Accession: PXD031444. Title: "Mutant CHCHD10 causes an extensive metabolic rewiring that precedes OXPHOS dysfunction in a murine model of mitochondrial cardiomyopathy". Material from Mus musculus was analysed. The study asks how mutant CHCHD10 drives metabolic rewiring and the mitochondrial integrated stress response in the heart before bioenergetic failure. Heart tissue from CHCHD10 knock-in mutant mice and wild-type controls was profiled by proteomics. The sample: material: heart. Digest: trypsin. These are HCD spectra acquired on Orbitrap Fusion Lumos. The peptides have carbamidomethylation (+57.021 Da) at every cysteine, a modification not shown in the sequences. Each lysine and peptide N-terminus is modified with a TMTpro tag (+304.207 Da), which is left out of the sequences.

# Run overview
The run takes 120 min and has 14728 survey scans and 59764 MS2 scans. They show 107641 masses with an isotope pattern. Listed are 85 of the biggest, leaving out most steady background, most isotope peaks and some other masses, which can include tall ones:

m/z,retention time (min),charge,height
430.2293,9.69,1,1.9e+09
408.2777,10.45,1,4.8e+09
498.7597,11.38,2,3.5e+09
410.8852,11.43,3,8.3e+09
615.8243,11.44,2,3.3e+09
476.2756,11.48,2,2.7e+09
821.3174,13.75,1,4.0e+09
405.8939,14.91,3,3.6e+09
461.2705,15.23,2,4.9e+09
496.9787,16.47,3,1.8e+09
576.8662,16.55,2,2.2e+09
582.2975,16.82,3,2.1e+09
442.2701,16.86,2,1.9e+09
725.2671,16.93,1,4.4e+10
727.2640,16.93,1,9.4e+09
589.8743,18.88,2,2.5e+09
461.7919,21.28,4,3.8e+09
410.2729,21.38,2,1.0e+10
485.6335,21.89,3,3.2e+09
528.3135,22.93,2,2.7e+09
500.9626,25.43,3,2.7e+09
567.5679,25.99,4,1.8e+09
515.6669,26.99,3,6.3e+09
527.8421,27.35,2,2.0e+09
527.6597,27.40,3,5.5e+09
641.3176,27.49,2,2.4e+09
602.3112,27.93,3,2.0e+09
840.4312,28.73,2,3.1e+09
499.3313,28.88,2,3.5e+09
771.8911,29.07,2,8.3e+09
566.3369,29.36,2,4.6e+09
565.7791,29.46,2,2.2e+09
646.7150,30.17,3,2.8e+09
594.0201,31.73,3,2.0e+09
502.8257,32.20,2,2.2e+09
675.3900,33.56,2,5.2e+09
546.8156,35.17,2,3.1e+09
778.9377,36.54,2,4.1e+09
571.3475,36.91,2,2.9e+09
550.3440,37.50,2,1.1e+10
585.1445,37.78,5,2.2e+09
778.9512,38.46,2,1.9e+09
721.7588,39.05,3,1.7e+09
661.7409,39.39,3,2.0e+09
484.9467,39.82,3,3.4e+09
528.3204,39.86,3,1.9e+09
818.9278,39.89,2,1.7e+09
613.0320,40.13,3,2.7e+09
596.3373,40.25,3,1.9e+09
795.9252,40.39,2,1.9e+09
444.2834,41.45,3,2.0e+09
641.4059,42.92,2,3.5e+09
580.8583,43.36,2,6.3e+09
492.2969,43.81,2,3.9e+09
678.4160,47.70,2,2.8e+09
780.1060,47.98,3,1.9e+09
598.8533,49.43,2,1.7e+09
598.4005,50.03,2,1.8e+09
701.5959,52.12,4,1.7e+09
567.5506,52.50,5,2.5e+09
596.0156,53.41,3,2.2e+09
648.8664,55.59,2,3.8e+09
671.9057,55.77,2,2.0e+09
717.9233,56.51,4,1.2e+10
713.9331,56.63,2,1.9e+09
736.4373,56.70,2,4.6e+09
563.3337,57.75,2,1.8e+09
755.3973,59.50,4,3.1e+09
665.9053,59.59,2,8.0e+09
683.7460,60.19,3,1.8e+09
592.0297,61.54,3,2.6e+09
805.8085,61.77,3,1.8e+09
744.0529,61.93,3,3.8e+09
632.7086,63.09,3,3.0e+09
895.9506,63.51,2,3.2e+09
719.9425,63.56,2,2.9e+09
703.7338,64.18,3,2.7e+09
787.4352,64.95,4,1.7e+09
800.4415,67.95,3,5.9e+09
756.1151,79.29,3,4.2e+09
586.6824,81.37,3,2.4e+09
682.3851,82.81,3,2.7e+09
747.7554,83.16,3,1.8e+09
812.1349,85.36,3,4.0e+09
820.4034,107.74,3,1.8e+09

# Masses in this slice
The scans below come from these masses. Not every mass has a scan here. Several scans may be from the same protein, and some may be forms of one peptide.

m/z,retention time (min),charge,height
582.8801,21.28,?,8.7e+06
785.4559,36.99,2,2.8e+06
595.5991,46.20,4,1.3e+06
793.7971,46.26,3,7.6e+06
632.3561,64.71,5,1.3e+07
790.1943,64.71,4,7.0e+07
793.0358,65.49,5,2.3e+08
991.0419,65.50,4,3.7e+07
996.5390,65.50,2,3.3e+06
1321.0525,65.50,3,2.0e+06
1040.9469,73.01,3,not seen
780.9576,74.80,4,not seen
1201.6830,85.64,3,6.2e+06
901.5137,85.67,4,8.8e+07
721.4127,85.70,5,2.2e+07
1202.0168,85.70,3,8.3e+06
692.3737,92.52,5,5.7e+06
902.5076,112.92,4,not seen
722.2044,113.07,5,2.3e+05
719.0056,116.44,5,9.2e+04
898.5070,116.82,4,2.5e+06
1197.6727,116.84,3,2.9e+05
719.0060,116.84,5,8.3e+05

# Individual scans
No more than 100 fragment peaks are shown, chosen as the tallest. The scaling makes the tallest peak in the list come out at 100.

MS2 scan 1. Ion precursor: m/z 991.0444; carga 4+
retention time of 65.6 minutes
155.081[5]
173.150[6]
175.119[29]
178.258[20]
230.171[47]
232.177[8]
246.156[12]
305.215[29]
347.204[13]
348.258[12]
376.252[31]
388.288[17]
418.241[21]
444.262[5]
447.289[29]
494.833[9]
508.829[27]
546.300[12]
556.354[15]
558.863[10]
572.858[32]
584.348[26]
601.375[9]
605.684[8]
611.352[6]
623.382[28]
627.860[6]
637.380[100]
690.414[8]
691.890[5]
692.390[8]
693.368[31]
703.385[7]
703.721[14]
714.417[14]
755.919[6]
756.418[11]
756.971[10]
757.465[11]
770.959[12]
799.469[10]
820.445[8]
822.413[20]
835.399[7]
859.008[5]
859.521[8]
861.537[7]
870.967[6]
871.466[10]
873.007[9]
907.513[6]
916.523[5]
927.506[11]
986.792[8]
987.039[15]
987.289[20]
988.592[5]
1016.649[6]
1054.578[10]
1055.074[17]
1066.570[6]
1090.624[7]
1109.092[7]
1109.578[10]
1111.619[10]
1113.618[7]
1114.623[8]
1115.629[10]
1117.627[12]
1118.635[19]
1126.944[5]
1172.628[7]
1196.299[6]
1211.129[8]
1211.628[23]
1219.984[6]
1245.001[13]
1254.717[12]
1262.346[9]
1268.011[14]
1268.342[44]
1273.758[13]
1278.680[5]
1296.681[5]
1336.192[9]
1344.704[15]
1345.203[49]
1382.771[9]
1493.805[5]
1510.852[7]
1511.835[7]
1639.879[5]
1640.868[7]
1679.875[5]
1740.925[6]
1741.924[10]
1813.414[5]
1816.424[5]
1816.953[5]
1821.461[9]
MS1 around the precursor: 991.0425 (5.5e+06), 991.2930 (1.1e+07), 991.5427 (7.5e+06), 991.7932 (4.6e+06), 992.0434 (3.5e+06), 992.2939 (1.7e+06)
Likeliest peptide: AAHKQEPGLGFSFELTEQQKEFQATAR - 99%
From: Medium-chain specific acyl-CoA dehydrogenase, mitochondrial (Acadm, P45952)
Explained peaks: 175.119 (y1), 246.156 (y2), 347.204 (y3), 418.241 (y4), 546.300 (y5), 693.368 (y6), 822.413 (y7), 1254.717 (y8), 627.860 (y8^2), 1382.771 (y9), 691.890 (y9^2), 755.919 (y10^2), 1639.879 (y11), 820.445 (y11^2), 1740.925 (y12), 870.967 (y12^2), 927.506 (y13^2), 1211.129 (y18^2), 1344.704 (y21^2), 376.252 (b1), 447.289 (b2), 584.348 (b3), 1016.649 (b4), 508.829 (b4^2), 572.858 (b5^2), 1273.758 (b6), 637.380 (b6^2), 714.417 (b8^2), 770.959 (b9^2), 799.469 (b10^2), 873.007 (b11^2), 916.523 (b12^2), 611.352 (b12^3), 1054.578 (b14^2), 703.385 (b14^3), 1493.805 (y10-NH3), 1336.192 (y21-NH3^2), 907.513 (b12-H2O^2), 348.258 (a1), 556.354 (a3), 986.792 (parent-NH3^4), 155.081 (int(PG)), 690.414 (int(KQE)), 305.215 (intact tag), 692.390 (y9^2+i), 703.721 (b14^3+i), 756.418 (y10^2+i), 871.466 (y12^2+i), 987.039 (parent-NH3^4+i), 987.289 (parent-NH3^4+2i), 1055.074 (b14^2+i), 1211.628 (y18^2+i), 1741.924 (y12+i)

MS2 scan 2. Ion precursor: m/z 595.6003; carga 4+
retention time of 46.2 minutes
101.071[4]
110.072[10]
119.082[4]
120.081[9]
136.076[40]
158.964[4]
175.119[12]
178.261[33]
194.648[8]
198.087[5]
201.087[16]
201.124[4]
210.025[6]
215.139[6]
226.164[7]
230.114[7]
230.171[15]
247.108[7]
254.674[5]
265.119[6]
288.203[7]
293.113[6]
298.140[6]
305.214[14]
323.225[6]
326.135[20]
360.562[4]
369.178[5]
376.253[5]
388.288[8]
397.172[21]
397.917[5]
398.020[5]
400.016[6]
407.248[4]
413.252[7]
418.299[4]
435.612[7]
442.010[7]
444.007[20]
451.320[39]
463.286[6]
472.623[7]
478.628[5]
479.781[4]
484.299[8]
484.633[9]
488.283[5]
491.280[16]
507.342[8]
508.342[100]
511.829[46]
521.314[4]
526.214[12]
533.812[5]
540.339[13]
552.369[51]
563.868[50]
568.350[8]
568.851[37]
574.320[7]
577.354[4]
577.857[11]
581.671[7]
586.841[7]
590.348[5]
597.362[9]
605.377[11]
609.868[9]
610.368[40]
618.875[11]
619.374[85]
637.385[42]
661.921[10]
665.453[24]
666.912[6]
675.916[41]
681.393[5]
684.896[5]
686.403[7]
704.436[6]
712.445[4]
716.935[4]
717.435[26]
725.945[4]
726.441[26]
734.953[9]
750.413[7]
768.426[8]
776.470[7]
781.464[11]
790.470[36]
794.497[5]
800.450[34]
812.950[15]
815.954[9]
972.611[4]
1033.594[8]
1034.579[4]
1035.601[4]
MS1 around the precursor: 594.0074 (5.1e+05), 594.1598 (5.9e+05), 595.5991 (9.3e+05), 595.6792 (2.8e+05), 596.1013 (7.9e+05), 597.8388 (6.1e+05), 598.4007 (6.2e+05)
Likeliest peptide: ADVKGGTLTQYEGK - 99%
From: UTP--glucose-1-phosphate uridylyltransferase (Ugp2, Q91ZJ5)
Explained peaks: 451.320 (y1), 226.164 (y1^2), 508.342 (y2), 254.674 (y2^2), 637.385 (y3), 800.450 (y4), 376.253 (b1), 491.280 (b2), 590.348 (b3), 511.829 (b4^2), 540.339 (b5^2), 568.851 (b6^2), 619.374 (b7^2), 675.916 (b8^2), 726.441 (b9^2), 790.470 (b10^2), 610.368 (b7-H2O^2), 666.912 (b8-H2O^2), 717.435 (b9-H2O^2), 781.464 (b10-H2O^2), 463.286 (a2), 215.139 (int(TL)), 230.114 (int(TQ)), 265.119 (int(YE-CO)), 293.113 (int(YE)), 101.071 (Q immonium), 136.076 (Y immonium), 305.214 (intact tag)

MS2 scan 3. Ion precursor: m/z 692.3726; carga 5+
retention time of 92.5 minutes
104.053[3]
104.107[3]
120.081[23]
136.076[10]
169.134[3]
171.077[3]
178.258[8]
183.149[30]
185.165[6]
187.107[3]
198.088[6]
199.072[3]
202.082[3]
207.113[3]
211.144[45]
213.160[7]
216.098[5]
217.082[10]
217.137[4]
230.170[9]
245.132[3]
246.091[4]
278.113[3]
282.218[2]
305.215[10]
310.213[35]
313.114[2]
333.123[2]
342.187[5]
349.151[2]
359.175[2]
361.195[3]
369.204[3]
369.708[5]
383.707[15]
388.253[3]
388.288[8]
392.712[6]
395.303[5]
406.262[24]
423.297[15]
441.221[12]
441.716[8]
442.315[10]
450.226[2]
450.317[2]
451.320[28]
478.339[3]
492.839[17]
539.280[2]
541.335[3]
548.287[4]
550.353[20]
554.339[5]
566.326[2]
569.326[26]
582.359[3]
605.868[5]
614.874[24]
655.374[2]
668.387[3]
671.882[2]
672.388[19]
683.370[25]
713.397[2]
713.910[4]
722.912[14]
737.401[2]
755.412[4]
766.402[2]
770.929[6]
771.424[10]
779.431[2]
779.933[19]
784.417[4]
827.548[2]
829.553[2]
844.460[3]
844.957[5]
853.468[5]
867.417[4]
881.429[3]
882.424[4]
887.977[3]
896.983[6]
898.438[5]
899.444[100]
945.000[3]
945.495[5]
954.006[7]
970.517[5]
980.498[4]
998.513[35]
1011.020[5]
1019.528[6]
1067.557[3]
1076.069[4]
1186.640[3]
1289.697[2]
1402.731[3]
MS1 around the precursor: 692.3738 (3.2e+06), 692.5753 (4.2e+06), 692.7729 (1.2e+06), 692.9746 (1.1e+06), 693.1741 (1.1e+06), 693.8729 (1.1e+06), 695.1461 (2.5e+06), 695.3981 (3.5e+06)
Likeliest peptide: TYNTDVPLVLMNSFNTDEDTKK - 99%
From: UTP--glucose-1-phosphate uridylyltransferase (Ugp2, Q91ZJ5)
Explained peaks: 451.320 (y1), 442.315 (y2^2), 492.839 (y3^2), 550.353 (y4^2), 614.874 (y5^2), 672.388 (y6^2), 722.912 (y7^2), 779.933 (y8^2), 853.468 (y9^2), 896.983 (y10^2), 954.006 (y11^2), 1019.528 (y12^2), 1076.069 (y13^2), 406.262 (b1), 569.326 (b2), 683.370 (b3), 784.417 (b4), 899.444 (b5), 998.513 (b6), 605.868 (y5-H2O^2), 713.910 (y7-H2O^2), 770.929 (y8-H2O^2), 771.424 (y8-NH3^2), 844.460 (y9-H2O^2), 844.957 (y9-NH3^2), 887.977 (y10-H2O^2), 945.000 (y11-H2O^2), 945.495 (y11-NH3^2), 1011.020 (y12-NH3^2), 1067.557 (y13-NH3^2), 766.402 (b4-H2O), 881.429 (b5-H2O), 882.424 (b5-NH3), 980.498 (b6-H2O), 1289.697 (b9-H2O), 541.335 (a2), 655.374 (a3), 970.517 (a6), 183.149 (int(PL-CO)), 185.165 (int(LV-CO)), 198.088 (int(NT-H2O)), 199.072 (int(TD-H2O)), 202.082 (int(NS)), 211.144 (int(PL)), 213.160 (int(LV)), 216.098 (int(NT)), 217.082 (int(TD)), 217.137 (int(LM-CO)), 245.132 (int(LM)), 246.091 (int(MN)), 278.113 (int(YN)), 310.213 (int(VPL)), 333.123 (int(MNS)), 349.151 (int(NSF)), 359.175 (int(LMN)), 423.297 (int(PLVL)), 554.339 (int(PLVLM)), 104.053 (M immonium), 120.081 (F immonium), 136.076 (Y immonium), 305.215 (intact tag)

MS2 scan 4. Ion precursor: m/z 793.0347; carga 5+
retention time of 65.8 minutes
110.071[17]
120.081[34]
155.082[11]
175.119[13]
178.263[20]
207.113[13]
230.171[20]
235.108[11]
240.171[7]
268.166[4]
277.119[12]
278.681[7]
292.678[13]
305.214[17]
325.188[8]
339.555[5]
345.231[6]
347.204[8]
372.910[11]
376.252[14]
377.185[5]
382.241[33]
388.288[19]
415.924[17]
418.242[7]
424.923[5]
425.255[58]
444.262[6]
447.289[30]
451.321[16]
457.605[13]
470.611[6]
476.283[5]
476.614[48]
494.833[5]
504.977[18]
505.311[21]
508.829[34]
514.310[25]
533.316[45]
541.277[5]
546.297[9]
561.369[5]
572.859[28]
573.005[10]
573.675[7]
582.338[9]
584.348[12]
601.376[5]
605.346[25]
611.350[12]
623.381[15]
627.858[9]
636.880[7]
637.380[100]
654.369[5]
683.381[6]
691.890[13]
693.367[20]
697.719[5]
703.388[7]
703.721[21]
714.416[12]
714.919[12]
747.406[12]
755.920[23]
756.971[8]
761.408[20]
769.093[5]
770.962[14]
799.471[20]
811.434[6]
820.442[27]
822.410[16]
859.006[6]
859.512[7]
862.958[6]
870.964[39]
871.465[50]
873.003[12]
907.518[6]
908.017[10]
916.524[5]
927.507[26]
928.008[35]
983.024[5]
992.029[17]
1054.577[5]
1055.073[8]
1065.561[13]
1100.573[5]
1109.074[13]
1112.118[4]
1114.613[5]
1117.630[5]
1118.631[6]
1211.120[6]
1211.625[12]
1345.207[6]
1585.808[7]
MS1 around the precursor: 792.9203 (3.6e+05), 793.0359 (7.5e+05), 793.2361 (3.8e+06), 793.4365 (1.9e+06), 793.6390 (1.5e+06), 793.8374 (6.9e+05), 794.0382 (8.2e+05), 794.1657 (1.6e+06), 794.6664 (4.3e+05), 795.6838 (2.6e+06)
Same neutral mass as scan 1, at another charge and at about the same time. Shared peaks include that scan's y7, y8^2, y9^2, y10^2, y11^2, y12^2, y13^2 and y18^2.
Likeliest peptide: AAHKQEPGLGFSFELTEQQKEFQATAR - 99%
From: Medium-chain specific acyl-CoA dehydrogenase, mitochondrial (Acadm, P45952)
Explained peaks: 175.119 (y1), 347.204 (y3), 418.242 (y4), 546.297 (y5), 693.367 (y6), 822.410 (y7), 627.858 (y8^2), 691.890 (y9^2), 755.920 (y10^2), 820.442 (y11^2), 870.964 (y12^2), 927.507 (y13^2), 992.029 (y14^2), 1065.561 (y15^2), 1109.074 (y16^2), 1211.120 (y18^2), 376.252 (b1), 447.289 (b2), 584.348 (b3), 292.678 (b3^2), 508.829 (b4^2), 339.555 (b4^3), 572.859 (b5^2), 382.241 (b5^3), 637.380 (b6^2), 425.255 (b6^3), 457.605 (b7^3), 714.416 (b8^2), 476.614 (b8^3), 770.962 (b9^2), 514.310 (b9^3), 799.471 (b10^2), 533.316 (b10^3), 873.003 (b11^2), 582.338 (b11^3), 916.524 (b12^2), 611.350 (b12^3), 1054.577 (b14^2), 703.388 (b14^3), 683.381 (y9-NH3^2), 747.406 (y10-NH3^2), 811.434 (y11-H2O^2), 983.024 (y14-H2O^2), 1100.573 (y16-NH3^2), 907.518 (b12-H2O^2), 1345.207 (b19-H2O^2), 155.082 (int(PG)), 207.113 (int(FS-CO)), 235.108 (int(FS)), 268.166 (int(PGL)), 277.119 (int(FE)), 325.188 (int(PGLG)), 561.369 (int(KQ)), 110.071 (H immonium), 120.081 (F immonium), 305.214 (intact tag), 714.919 (b8^2+i), 871.465 (y12^2+i), 908.017 (b12-H2O^2+i), 928.008 (y13^2+i), 1055.073 (b14^2+i), 1211.625 (y18^2+i)

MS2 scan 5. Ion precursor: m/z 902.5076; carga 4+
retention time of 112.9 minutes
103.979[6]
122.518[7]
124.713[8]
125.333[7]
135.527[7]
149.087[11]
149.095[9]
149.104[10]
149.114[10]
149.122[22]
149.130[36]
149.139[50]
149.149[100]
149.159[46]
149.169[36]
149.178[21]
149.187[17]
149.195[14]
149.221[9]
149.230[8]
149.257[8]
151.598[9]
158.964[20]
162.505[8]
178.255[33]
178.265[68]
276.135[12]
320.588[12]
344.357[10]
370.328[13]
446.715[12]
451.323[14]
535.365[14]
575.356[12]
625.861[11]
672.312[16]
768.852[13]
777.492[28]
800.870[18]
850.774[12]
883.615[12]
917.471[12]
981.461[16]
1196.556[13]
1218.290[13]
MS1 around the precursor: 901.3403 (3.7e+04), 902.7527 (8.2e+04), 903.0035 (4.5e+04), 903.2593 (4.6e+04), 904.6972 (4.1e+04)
Likeliest peptide: AM(ox)SQDGASQFQEVILQELELSVKK - 90%
From: UTP--glucose-1-phosphate uridylyltransferase (Ugp2, Q91ZJ5)
Explained peaks: 451.323 (y1), 883.615 (y2), 535.365 (y4^2), 777.492 (y8^2), 981.461 (b7), 1196.556 (b9), 917.471 (b7-CH4SO)

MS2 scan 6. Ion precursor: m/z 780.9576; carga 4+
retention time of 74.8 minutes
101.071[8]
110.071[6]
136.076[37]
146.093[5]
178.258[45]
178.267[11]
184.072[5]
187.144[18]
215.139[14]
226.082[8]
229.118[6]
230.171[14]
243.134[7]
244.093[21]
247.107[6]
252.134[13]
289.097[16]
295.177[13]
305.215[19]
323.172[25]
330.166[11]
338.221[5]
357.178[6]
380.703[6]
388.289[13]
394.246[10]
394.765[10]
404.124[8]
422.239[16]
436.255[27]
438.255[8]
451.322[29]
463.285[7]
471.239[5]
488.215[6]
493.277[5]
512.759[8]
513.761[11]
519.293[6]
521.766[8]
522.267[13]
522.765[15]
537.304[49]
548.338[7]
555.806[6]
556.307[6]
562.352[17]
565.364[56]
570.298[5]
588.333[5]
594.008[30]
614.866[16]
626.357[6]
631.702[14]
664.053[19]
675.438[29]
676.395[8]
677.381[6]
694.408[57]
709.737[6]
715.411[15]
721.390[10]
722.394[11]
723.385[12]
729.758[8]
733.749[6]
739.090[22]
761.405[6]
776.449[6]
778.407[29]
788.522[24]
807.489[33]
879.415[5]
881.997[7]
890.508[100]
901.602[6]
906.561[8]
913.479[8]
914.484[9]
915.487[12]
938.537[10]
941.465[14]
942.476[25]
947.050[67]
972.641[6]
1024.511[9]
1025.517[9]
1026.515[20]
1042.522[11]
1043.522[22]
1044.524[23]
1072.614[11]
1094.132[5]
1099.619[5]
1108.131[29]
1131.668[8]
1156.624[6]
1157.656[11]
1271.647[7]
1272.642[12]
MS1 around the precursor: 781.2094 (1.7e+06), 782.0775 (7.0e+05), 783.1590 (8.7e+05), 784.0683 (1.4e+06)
Likeliest peptide: GTVIIIANHGDRIDIPPGAVLENK - 99%
From: UTP--glucose-1-phosphate uridylyltransferase (Ugp2, Q91ZJ5)
Explained peaks: 451.322 (y1), 565.364 (y2), 694.408 (y3), 807.489 (y4), 906.561 (y5), 1131.668 (y8), 614.866 (y9^2), 463.285 (b2), 562.352 (b3), 675.438 (b4), 788.522 (b5), 901.602 (b6), 972.641 (b7), 776.449 (b12^2), 890.508 (b14^2), 594.008 (b14^3), 947.050 (b15^2), 631.702 (b15^3), 664.053 (b16^3), 1072.614 (b18^2), 715.411 (b18^3), 1108.131 (b19^2), 739.090 (b19^3), 1157.656 (b20^2), 548.338 (y2-NH3), 676.395 (y3-H2O), 677.381 (y3-NH3), 881.997 (b14-NH3^2), 938.537 (b15-NH3^2), 1099.619 (b19-NH3^2), 215.139 (int(LE-CO)), 226.082 (int(EN-H2O)), 229.118 (int(ID)), 243.134 (int(LE)), 244.093 (int(EN)), 252.134 (int(PPG)), 323.172 (int(PPGA)), 357.178 (int(LEN)), 422.239 (int(PPGAV)), 110.071 (H immonium), 305.215 (intact tag)

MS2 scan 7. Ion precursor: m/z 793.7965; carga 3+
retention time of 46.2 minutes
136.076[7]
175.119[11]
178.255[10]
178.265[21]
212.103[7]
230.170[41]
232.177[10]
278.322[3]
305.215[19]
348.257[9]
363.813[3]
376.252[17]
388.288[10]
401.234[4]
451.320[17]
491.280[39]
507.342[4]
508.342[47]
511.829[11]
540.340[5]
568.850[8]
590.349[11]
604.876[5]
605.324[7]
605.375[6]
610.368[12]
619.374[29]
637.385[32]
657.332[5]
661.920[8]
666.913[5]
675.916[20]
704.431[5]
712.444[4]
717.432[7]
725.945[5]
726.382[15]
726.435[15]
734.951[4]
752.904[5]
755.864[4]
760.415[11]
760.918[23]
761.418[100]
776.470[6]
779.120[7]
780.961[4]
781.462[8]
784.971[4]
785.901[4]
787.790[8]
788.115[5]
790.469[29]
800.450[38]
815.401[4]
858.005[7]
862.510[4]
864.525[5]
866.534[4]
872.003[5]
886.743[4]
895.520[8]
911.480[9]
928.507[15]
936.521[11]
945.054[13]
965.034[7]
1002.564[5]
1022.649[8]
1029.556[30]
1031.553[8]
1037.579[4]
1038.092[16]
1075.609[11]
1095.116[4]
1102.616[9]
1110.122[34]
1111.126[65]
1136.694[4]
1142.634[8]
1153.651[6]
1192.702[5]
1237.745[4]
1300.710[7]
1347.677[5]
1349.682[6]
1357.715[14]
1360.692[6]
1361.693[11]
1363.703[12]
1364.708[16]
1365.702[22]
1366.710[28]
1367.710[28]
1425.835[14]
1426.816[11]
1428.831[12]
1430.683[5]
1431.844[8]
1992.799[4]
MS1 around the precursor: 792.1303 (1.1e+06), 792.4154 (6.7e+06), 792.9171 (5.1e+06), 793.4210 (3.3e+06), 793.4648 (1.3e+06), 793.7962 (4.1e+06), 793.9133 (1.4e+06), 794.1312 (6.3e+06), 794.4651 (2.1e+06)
The same neutral mass as scan 2, in a different charge state and at about the same time. The peaks in common include scan 2's b7^2, b8^2, b9^2, b10^2, y1, y2, y3 and y4.
Likeliest peptide: ADVKGGTLTQYEGK - 99%
From: UTP--glucose-1-phosphate uridylyltransferase (Ugp2, Q91ZJ5)
Explained peaks: 451.320 (y1), 508.342 (y2), 637.385 (y3), 800.450 (y4), 928.507 (y5), 1029.556 (y6), 1142.634 (y7), 1300.710 (y9), 895.520 (y11^2), 945.054 (y12^2), 1002.564 (y13^2), 376.252 (b1), 491.280 (b2), 590.349 (b3), 1022.649 (b4), 511.829 (b4^2), 540.340 (b5^2), 1136.694 (b6), 568.850 (b6^2), 1237.745 (b7), 619.374 (b7^2), 675.916 (b8^2), 726.435 (b9^2), 790.469 (b10^2), 872.003 (b11^2), 936.521 (b12^2), 965.034 (b13^2), 911.480 (y5-NH3), 610.368 (b7-H2O^2), 666.913 (b8-H2O^2), 717.432 (b9-H2O^2), 781.462 (b10-H2O^2), 348.257 (a1), 787.790 (parent-H2O^3), 788.115 (parent-NH3^3), 704.431 (int(DVKG)), 136.076 (Y immonium), 305.215 (intact tag)

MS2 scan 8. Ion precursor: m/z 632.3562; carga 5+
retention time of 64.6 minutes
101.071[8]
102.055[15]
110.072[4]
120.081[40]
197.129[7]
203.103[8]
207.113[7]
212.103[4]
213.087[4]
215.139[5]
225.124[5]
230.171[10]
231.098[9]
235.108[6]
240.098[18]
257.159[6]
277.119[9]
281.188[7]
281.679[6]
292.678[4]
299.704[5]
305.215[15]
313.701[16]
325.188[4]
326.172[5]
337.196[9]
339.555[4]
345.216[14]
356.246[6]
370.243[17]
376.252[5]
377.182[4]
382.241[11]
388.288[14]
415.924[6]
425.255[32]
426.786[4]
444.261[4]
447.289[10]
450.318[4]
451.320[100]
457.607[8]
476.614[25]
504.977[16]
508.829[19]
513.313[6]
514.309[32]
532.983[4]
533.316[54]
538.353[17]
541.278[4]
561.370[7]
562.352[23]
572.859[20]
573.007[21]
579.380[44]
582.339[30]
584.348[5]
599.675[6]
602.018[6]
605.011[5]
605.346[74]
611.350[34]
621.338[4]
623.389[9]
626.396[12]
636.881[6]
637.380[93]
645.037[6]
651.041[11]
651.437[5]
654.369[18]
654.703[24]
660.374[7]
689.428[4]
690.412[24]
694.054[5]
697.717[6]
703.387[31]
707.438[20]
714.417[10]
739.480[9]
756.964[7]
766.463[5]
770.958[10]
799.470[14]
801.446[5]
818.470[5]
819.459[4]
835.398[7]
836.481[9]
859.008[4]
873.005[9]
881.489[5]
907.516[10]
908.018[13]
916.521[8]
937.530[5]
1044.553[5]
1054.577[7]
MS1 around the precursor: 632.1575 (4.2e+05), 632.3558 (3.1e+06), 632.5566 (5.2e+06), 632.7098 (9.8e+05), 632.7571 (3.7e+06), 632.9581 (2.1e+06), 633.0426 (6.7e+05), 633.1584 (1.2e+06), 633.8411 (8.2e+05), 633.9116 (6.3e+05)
Against scan 4, the neutral mass is about 803.39 Da lighter. Recurring here: that scan's b10^2, b10^3, b11^2, b11^3, b12^2, b12^3, b14^2 and b14^3.
Likeliest peptide: AAHKQEPGLGFSFELTEQQK - 99%
From: Medium-chain specific acyl-CoA dehydrogenase, mitochondrial (Acadm, P45952)
Explained peaks: 451.320 (y1), 579.380 (y2), 707.438 (y3), 836.481 (y4), 937.530 (y5), 376.252 (b1), 447.289 (b2), 584.348 (b3), 292.678 (b3^2), 508.829 (b4^2), 339.555 (b4^3), 572.859 (b5^2), 382.241 (b5^3), 637.380 (b6^2), 425.255 (b6^3), 457.607 (b7^3), 714.417 (b8^2), 476.614 (b8^3), 770.958 (b9^2), 514.309 (b9^3), 799.470 (b10^2), 533.316 (b10^3), 873.005 (b11^2), 582.339 (b11^3), 916.521 (b12^2), 611.350 (b12^3), 660.374 (b13^3), 1054.577 (b14^2), 703.387 (b14^3), 561.370 (y2-H2O), 562.352 (y2-NH3), 281.679 (y2-NH3^2), 689.428 (y3-H2O), 690.412 (y3-NH3), 818.470 (y4-H2O), 819.459 (y4-NH3), 907.516 (b12-H2O^2), 197.129 (int(LT-H2O)), 203.103 (int(TE-CO)), 207.113 (int(FS-CO)), 213.087 (int(TE-H2O)), 215.139 (int(LT)), 231.098 (int(TE)), 235.108 (int(FS)), 277.119 (int(FE)), 325.188 (int(PGLG)), 101.071 (Q immonium), 102.055 (E immonium), 110.072 (H immonium), 120.081 (F immonium), 305.215 (intact tag), 908.018 (b12-H2O^2+i)

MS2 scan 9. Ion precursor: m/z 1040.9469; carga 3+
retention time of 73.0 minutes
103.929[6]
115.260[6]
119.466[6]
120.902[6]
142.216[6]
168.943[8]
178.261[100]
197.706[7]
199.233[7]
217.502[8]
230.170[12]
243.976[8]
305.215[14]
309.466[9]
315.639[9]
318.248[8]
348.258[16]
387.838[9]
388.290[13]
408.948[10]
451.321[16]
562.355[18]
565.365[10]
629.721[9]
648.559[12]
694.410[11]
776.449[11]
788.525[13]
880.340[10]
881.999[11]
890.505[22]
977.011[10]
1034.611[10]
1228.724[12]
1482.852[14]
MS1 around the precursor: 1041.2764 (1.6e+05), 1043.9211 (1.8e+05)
The same neutral mass as scan 6, at another charge, but 2 min earlier. The peaks in common include that scan's b3, b5, b12^2, b14^2, y1, y2 and y3.
Likeliest peptide: GTVIIIANHGDRIDIPPGAVLENK - 90%
From: UTP--glucose-1-phosphate uridylyltransferase (Ugp2, Q91ZJ5)
Explained peaks: 451.321 (y1), 565.365 (y2), 694.410 (y3), 1034.611 (y7), 1228.724 (y9), 562.355 (b3), 788.525 (b5), 776.449 (b12^2), 890.505 (b14^2), 881.999 (b14-NH3^2), 305.215 (intact tag)

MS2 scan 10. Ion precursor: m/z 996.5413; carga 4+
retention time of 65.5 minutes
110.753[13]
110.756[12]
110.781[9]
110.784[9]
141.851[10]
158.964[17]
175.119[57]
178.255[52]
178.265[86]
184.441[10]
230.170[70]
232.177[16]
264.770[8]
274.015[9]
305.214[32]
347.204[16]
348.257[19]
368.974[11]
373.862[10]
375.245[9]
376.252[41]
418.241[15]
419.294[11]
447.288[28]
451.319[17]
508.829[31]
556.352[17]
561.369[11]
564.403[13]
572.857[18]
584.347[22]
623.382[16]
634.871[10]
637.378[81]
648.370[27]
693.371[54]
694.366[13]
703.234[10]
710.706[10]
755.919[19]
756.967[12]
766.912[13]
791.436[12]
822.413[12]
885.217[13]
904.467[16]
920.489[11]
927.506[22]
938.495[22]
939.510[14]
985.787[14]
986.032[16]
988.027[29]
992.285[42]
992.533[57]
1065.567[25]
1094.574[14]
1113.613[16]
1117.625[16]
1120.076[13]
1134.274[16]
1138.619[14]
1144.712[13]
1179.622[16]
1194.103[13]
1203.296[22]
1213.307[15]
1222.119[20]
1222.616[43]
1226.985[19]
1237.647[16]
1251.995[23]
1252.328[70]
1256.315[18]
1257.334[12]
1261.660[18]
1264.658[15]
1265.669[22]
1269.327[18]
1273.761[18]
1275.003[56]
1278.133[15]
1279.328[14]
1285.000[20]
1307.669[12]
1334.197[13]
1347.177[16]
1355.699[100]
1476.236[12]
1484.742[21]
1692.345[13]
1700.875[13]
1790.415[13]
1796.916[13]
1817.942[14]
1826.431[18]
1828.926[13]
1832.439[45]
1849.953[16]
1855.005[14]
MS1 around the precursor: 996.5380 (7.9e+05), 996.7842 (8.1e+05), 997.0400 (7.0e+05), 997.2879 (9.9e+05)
Against scan 1, the neutral mass is about 21.99 Da heavier. Recurring here: scan 1's b6^2, y1, y3, y4, y6, y7, y10^2 and y13^2. Shifted by that mass, divided by the ion's charge: that scan's b14^2 to 1065.567, b14^3 to 710.706, y18^2 to 1222.119, y21^2 to 1355.699.
Likeliest peptide: AAHKQEPGLGFSFELTEQQKEFQATAR and a sodium ion in place of a proton (+21.982 Da), position not fixed by the fragments - 90%
From: Medium-chain specific acyl-CoA dehydrogenase, mitochondrial (Acadm, P45952)
Explained peaks: 175.119 (y1), 347.204 (y3), 418.241 (y4), 693.371 (y6), 822.413 (y7), 755.919 (y10^2), 927.506 (y13^2), 1120.076 (y16^2), 1222.119 (y18^2), 1355.699 (y21^2), 1179.622 (y25^3), 1203.296 (y26^3), 376.252 (b1), 447.288 (b2), 584.347 (b3), 508.829 (b4^2), 1144.712 (b5), 572.857 (b5^2), 1273.761 (b6), 637.378 (b6^2), 1065.567 (b14^2), 710.706 (b14^3), 1347.177 (y21-NH3^2), 348.257 (a1), 419.294 (a2), 556.352 (a3), 992.285 (parent-NH3^4), 305.214 (intact tag), 992.533 (parent-NH3^4+i), 1222.616 (y18^2+i)

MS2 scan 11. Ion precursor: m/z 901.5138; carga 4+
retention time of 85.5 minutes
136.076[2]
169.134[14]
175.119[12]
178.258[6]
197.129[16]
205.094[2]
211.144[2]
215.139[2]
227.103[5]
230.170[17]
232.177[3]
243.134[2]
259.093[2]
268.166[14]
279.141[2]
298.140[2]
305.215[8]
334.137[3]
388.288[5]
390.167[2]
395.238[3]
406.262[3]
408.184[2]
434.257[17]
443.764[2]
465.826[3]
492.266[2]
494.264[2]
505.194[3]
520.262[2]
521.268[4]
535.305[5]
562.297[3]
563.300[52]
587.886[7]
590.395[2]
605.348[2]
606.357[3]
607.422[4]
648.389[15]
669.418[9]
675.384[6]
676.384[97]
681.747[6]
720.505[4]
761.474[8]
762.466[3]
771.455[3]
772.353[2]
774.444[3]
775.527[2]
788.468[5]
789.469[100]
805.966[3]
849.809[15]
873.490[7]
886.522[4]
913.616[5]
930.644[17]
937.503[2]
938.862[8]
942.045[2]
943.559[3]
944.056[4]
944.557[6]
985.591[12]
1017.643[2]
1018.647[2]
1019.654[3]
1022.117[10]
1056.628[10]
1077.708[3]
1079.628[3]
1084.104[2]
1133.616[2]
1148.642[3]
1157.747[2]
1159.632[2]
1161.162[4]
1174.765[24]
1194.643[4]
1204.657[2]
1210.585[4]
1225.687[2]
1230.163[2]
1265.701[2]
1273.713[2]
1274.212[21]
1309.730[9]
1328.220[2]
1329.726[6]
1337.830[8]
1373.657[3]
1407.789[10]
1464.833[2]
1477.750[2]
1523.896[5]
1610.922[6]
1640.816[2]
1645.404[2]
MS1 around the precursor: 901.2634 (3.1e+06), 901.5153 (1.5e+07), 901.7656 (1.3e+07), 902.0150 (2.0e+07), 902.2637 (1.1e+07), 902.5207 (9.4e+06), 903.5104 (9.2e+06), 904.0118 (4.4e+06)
Likeliest peptide: EEIIPVAPEYDKSGEYPFPLIKR - 99%
From: Medium-chain specific acyl-CoA dehydrogenase, mitochondrial (Acadm, P45952)
Explained peaks: 175.119 (y1), 607.422 (y2), 720.505 (y3), 930.644 (y5), 465.826 (y5^2), 1077.708 (y6), 1174.765 (y7), 587.886 (y7^2), 1337.830 (y8), 669.418 (y8^2), 1523.896 (y10), 1610.922 (y11), 805.966 (y11^2), 1022.117 (y12^2), 681.747 (y12^3), 1079.628 (y13^2), 1161.162 (y14^2), 774.444 (y14^3), 1225.687 (y15^2), 1274.212 (y16^2), 849.809 (y16^3), 1309.730 (y17^2), 873.490 (y17^3), 1407.789 (y19^2), 938.862 (y19^3), 434.257 (b1), 563.300 (b2), 676.384 (b3), 789.469 (b4), 886.522 (b5), 985.591 (b6), 1056.628 (b7), 1133.616 (b15^2), 590.395 (y2-NH3), 913.616 (y5-NH3), 1157.747 (y7-NH3), 1265.701 (y16-NH3^2), 771.455 (b4-H2O), 406.262 (a1), 535.305 (a2), 648.389 (a3), 761.474 (a4), 169.134 (int(PV-CO)), 197.129 (int(PV)), 211.144 (int(IP)), 215.139 (int(EI-CO)), 227.103 (int(PE)), 243.134 (int(EI)), 268.166 (int(PVA)), 298.140 (int(APE)), 390.167 (int(PEY)), 494.264 (int(PVAPE)), 505.194 (int(PEYD)), 937.503 (int(PEYDK)), 136.076 (Y immonium), 305.215 (intact tag)

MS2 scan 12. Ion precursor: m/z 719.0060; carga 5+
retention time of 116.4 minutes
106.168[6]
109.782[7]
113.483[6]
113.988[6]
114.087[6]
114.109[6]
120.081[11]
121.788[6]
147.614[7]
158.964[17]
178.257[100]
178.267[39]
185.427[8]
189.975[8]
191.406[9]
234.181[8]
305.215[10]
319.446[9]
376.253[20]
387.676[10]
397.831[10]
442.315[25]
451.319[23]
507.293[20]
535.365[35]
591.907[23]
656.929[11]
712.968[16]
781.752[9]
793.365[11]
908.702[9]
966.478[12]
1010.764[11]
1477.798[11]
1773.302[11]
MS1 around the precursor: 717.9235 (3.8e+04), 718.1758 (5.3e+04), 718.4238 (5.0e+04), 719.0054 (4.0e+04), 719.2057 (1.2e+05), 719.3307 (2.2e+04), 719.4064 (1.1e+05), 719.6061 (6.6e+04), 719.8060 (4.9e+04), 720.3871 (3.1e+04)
Likeliest peptide: AMSQDGASQFQEVILQELELSVKK - 90%
From: UTP--glucose-1-phosphate uridylyltransferase (Ugp2, Q91ZJ5)
Explained peaks: 451.319 (y1), 442.315 (y2^2), 535.365 (y4^2), 591.907 (y5^2), 712.968 (y7^2), 376.253 (b1), 507.293 (b2), 120.081 (F immonium), 305.215 (intact tag)

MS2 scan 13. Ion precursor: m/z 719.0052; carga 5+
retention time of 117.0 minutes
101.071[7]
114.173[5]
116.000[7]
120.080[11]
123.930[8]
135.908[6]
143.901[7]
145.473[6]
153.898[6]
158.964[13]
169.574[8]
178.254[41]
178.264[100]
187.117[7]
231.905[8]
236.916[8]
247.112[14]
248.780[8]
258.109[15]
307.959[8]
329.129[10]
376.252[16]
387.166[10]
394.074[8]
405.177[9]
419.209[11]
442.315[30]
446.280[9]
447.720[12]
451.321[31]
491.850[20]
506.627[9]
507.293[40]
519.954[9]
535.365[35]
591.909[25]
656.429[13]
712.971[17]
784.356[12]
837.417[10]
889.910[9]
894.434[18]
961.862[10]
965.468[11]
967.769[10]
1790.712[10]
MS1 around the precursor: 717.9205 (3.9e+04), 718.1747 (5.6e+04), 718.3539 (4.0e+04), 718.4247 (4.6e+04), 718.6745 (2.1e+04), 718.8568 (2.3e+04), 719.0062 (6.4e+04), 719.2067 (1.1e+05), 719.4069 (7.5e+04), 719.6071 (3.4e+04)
Same precursor as scan 12. The peaks in common include that scan's b1, b2, y1, y2^2, y4^2, y5^2 and y7^2.
Likeliest peptide: AMSQDGASQFQEVILQELELSVKK - 99%
From: UTP--glucose-1-phosphate uridylyltransferase (Ugp2, Q91ZJ5)
Explained peaks: 451.321 (y1), 442.315 (y2^2), 491.850 (y3^2), 535.365 (y4^2), 591.909 (y5^2), 656.429 (y6^2), 712.971 (y7^2), 376.252 (b1), 507.293 (b2), 837.417 (b5), 894.434 (b6), 965.468 (b7), 387.166 (int(FQE-H2O)), 405.177 (int(FQE)), 101.071 (Q immonium), 120.080 (F immonium)

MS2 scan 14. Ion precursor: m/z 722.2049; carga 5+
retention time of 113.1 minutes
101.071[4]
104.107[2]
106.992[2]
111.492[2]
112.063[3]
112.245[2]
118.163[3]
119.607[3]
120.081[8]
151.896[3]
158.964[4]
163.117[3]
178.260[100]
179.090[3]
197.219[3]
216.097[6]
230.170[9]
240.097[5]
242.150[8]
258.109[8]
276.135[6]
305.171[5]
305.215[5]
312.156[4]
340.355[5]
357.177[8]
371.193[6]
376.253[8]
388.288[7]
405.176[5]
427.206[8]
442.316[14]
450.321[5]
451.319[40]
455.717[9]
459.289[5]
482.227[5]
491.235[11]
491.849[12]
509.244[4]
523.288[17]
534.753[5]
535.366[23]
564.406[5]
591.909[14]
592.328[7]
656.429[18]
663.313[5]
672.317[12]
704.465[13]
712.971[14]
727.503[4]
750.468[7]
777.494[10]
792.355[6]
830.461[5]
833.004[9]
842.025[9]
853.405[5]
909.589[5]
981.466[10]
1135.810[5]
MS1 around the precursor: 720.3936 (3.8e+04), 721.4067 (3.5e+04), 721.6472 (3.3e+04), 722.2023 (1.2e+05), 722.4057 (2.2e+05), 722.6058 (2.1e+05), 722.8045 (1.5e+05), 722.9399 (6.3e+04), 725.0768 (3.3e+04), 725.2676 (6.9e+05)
The same neutral mass as scan 5, in a different charge state and at about the same time. The peaks in common include scan 5's b7, y1, y4^2 and y8^2.
Likeliest peptide: AM(ox)SQDGASQFQEVILQELELSVKK - 99%
From: UTP--glucose-1-phosphate uridylyltransferase (Ugp2, Q91ZJ5)
Explained peaks: 451.319 (y1), 442.316 (y2^2), 491.849 (y3^2), 535.366 (y4^2), 591.909 (y5^2), 656.429 (y6^2), 712.971 (y7^2), 777.494 (y8^2), 376.253 (b1), 523.288 (b2), 853.405 (b5), 981.466 (b7), 704.465 (y7-NH3^2), 833.004 (y9-NH3^2), 459.289 (b2-CH4SO), 216.097 (int(GAS)), 357.177 (int(QEV)), 371.193 (int(LQE)), 405.176 (int(FQE)), 101.071 (Q immonium), 120.081 (F immonium), 305.215 (intact tag)

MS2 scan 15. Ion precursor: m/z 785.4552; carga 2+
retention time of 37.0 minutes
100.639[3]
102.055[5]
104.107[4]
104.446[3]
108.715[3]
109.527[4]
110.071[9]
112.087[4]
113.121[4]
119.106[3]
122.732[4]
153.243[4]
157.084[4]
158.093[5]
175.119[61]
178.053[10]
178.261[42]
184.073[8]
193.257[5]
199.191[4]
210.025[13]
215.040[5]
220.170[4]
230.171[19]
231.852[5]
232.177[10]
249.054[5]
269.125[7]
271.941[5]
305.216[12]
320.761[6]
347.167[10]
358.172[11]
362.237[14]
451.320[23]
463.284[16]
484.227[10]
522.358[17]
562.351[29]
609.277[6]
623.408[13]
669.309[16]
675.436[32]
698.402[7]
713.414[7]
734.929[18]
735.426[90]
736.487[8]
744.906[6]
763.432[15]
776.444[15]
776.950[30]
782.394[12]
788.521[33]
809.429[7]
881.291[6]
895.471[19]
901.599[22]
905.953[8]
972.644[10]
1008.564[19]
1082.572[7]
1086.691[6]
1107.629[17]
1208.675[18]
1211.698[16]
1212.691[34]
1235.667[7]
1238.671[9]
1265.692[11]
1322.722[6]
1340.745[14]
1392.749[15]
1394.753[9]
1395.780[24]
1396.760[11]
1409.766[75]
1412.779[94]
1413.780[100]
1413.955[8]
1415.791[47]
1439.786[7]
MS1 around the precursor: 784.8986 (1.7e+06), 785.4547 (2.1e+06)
Relative to scan 6, this peptide measures about 1550.91 Da lighter. The peaks in common include that scan's b2, b3, b4, b5, b6 and b7.
Likeliest peptide: GTVIIIANHGDR - 99%
From: UTP--glucose-1-phosphate uridylyltransferase (Ugp2, Q91ZJ5)
Explained peaks: 175.119 (y1), 347.167 (y3), 484.227 (y4), 669.309 (y6), 782.394 (y7), 895.471 (y8), 1008.564 (y9), 1107.629 (y10), 1208.675 (y11), 362.237 (b1), 463.284 (b2), 562.351 (b3), 675.436 (b4), 788.521 (b5), 901.599 (b6), 972.644 (b7), 1086.691 (b8), 1395.780 (b11), 698.402 (b11^2), 158.093 (y1-NH3), 776.444 (parent-H2O^2), 776.950 (parent-NH3^2), 110.071 (H immonium), 112.087 (R-NH3 immonium), 305.216 (intact tag)

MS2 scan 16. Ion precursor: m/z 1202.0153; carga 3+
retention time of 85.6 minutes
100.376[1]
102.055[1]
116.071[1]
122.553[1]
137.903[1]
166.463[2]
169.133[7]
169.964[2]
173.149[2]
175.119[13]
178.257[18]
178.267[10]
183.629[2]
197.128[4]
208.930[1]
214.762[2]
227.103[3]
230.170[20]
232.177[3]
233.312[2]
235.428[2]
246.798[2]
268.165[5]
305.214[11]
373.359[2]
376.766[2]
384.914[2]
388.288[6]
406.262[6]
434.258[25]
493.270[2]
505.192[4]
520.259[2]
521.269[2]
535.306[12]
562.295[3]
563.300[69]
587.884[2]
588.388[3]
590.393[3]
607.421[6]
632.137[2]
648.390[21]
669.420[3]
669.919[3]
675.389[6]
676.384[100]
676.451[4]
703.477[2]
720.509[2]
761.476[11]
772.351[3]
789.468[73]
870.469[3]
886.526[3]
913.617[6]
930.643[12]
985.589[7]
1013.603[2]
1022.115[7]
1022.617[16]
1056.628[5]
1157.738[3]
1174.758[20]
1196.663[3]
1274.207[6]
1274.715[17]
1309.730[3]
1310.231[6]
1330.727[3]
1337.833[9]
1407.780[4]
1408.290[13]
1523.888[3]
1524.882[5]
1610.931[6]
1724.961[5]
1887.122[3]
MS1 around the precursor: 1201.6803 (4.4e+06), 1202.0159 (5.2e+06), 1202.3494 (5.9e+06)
Likeliest peptide: EEIIPVAPEYDKSGEYPFPLIKR picked at isotope +1 - 99%
From: Medium-chain specific acyl-CoA dehydrogenase, mitochondrial (Acadm, P45952)
Explained peaks: 175.119 (y1), 607.421 (y2), 720.509 (y3), 930.643 (y5), 1174.758 (y7), 587.884 (y7^2), 1337.833 (y8), 669.420 (y8^2), 1523.888 (y10), 1610.931 (y11), 1022.115 (y12^2), 1274.207 (y16^2), 1309.730 (y17^2), 1407.780 (y19^2), 434.258 (b1), 563.300 (b2), 676.384 (b3), 789.468 (b4), 886.526 (b5), 985.589 (b6), 1056.628 (b7), 590.393 (y2-NH3), 703.477 (y3-NH3), 913.617 (y5-NH3), 1157.738 (y7-NH3), 1013.603 (y12-NH3^2), 406.262 (a1), 535.306 (a2), 648.390 (a3), 761.476 (a4), 169.133 (int(PV-CO)), 197.128 (int(PV)), 227.103 (int(PE)), 268.165 (int(PVA)), 505.192 (int(PEYD)), 102.055 (E immonium), 305.214 (intact tag), 588.388 (y7^2+i), 669.919 (y8^2+i), 1022.617 (y12^2+i), 1274.715 (y16^2+i), 1310.231 (y17^2+i), 1408.290 (y19^2+i), 1524.882 (y10+i)

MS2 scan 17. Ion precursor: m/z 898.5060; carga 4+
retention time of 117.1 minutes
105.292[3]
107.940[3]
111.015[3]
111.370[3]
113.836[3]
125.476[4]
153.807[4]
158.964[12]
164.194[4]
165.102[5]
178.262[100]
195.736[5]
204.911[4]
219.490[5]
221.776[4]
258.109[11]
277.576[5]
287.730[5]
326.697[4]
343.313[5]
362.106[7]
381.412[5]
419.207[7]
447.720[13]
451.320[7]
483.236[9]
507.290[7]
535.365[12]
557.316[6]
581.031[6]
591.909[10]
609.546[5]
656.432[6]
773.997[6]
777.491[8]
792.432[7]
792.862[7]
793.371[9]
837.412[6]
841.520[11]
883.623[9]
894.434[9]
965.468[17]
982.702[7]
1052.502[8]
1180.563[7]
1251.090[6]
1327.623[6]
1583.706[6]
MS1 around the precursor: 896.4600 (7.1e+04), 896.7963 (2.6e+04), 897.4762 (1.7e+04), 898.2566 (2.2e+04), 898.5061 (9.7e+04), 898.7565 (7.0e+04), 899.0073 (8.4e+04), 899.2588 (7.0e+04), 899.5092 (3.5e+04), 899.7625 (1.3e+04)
The same neutral mass as scan 12, in a different charge state. Recurring here: that scan's b2, y1, y4^2 and y5^2.
Likeliest peptide: AMSQDGASQFQEVILQELELSVKK - 99%
From: UTP--glucose-1-phosphate uridylyltransferase (Ugp2, Q91ZJ5)
Explained peaks: 451.320 (y1), 883.623 (y2), 982.702 (y3), 535.365 (y4^2), 591.909 (y5^2), 656.432 (y6^2), 777.491 (y8^2), 841.520 (y9^2), 507.290 (b2), 837.412 (b5), 894.434 (b6), 965.468 (b7), 1052.502 (b8), 1180.563 (b9), 1327.623 (b10)

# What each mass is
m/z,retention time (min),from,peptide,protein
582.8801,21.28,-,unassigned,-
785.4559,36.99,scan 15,GTVIIIANHGDR,Ugp2
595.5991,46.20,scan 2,ADVKGGTLTQYEGK,Ugp2
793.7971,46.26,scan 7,ADVKGGTLTQYEGK,Ugp2
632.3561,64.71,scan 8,AAHKQEPGLGFSFELTEQQK,Acadm
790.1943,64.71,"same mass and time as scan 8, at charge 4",AAHKQEPGLGFSFELTEQQK,Acadm
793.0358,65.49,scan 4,AAHKQEPGLGFSFELTEQQKEFQATAR,Acadm
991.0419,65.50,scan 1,AAHKQEPGLGFSFELTEQQKEFQATAR,Acadm
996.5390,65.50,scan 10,AAHKQEPGLGFSFELTEQQKEFQATAR + a sodium ion in place of a proton (+21.982 Da) (site open),Acadm
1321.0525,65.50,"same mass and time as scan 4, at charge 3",AAHKQEPGLGFSFELTEQQKEFQATAR,Acadm
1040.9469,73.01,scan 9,GTVIIIANHGDRIDIPPGAVLENK,Ugp2
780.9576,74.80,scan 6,GTVIIIANHGDRIDIPPGAVLENK,Ugp2
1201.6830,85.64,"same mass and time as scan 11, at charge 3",EEIIPVAPEYDKSGEYPFPLIKR,Acadm
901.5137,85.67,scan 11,EEIIPVAPEYDKSGEYPFPLIKR,Acadm
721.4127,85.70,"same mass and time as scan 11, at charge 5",EEIIPVAPEYDKSGEYPFPLIKR,Acadm
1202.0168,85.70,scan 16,EEIIPVAPEYDKSGEYPFPLIKR picked at isotope +1,Acadm
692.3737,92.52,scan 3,TYNTDVPLVLMNSFNTDEDTKK,Ugp2
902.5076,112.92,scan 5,AM(ox)SQDGASQFQEVILQELELSVKK,Ugp2
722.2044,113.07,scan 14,AM(ox)SQDGASQFQEVILQELELSVKK,Ugp2
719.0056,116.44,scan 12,AMSQDGASQFQEVILQELELSVKK,Ugp2
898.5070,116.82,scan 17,AMSQDGASQFQEVILQELELSVKK,Ugp2
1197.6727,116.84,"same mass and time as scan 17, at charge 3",AMSQDGASQFQEVILQELELSVKK,Ugp2
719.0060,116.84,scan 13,AMSQDGASQFQEVILQELELSVKK,Ugp2

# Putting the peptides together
- Scans 1, 4, 8, 10, 11 and 16: 3 peptides of Medium-chain specific acyl-CoA dehydrogenase, mitochondrial (Acadm, P45952). These scans cover residues 27-53 and 58-80 of its 421 residues.
- Scans 2, 3, 5, 6, 7, 9, 12, 13, 14, 15 and 17: 5 peptides of UTP--glucose-1-phosphate uridylyltransferase (Ugp2, Q91ZJ5). These scans cover residues 11-34, 152-173, 288-301 and 474-497 of its 508 residues.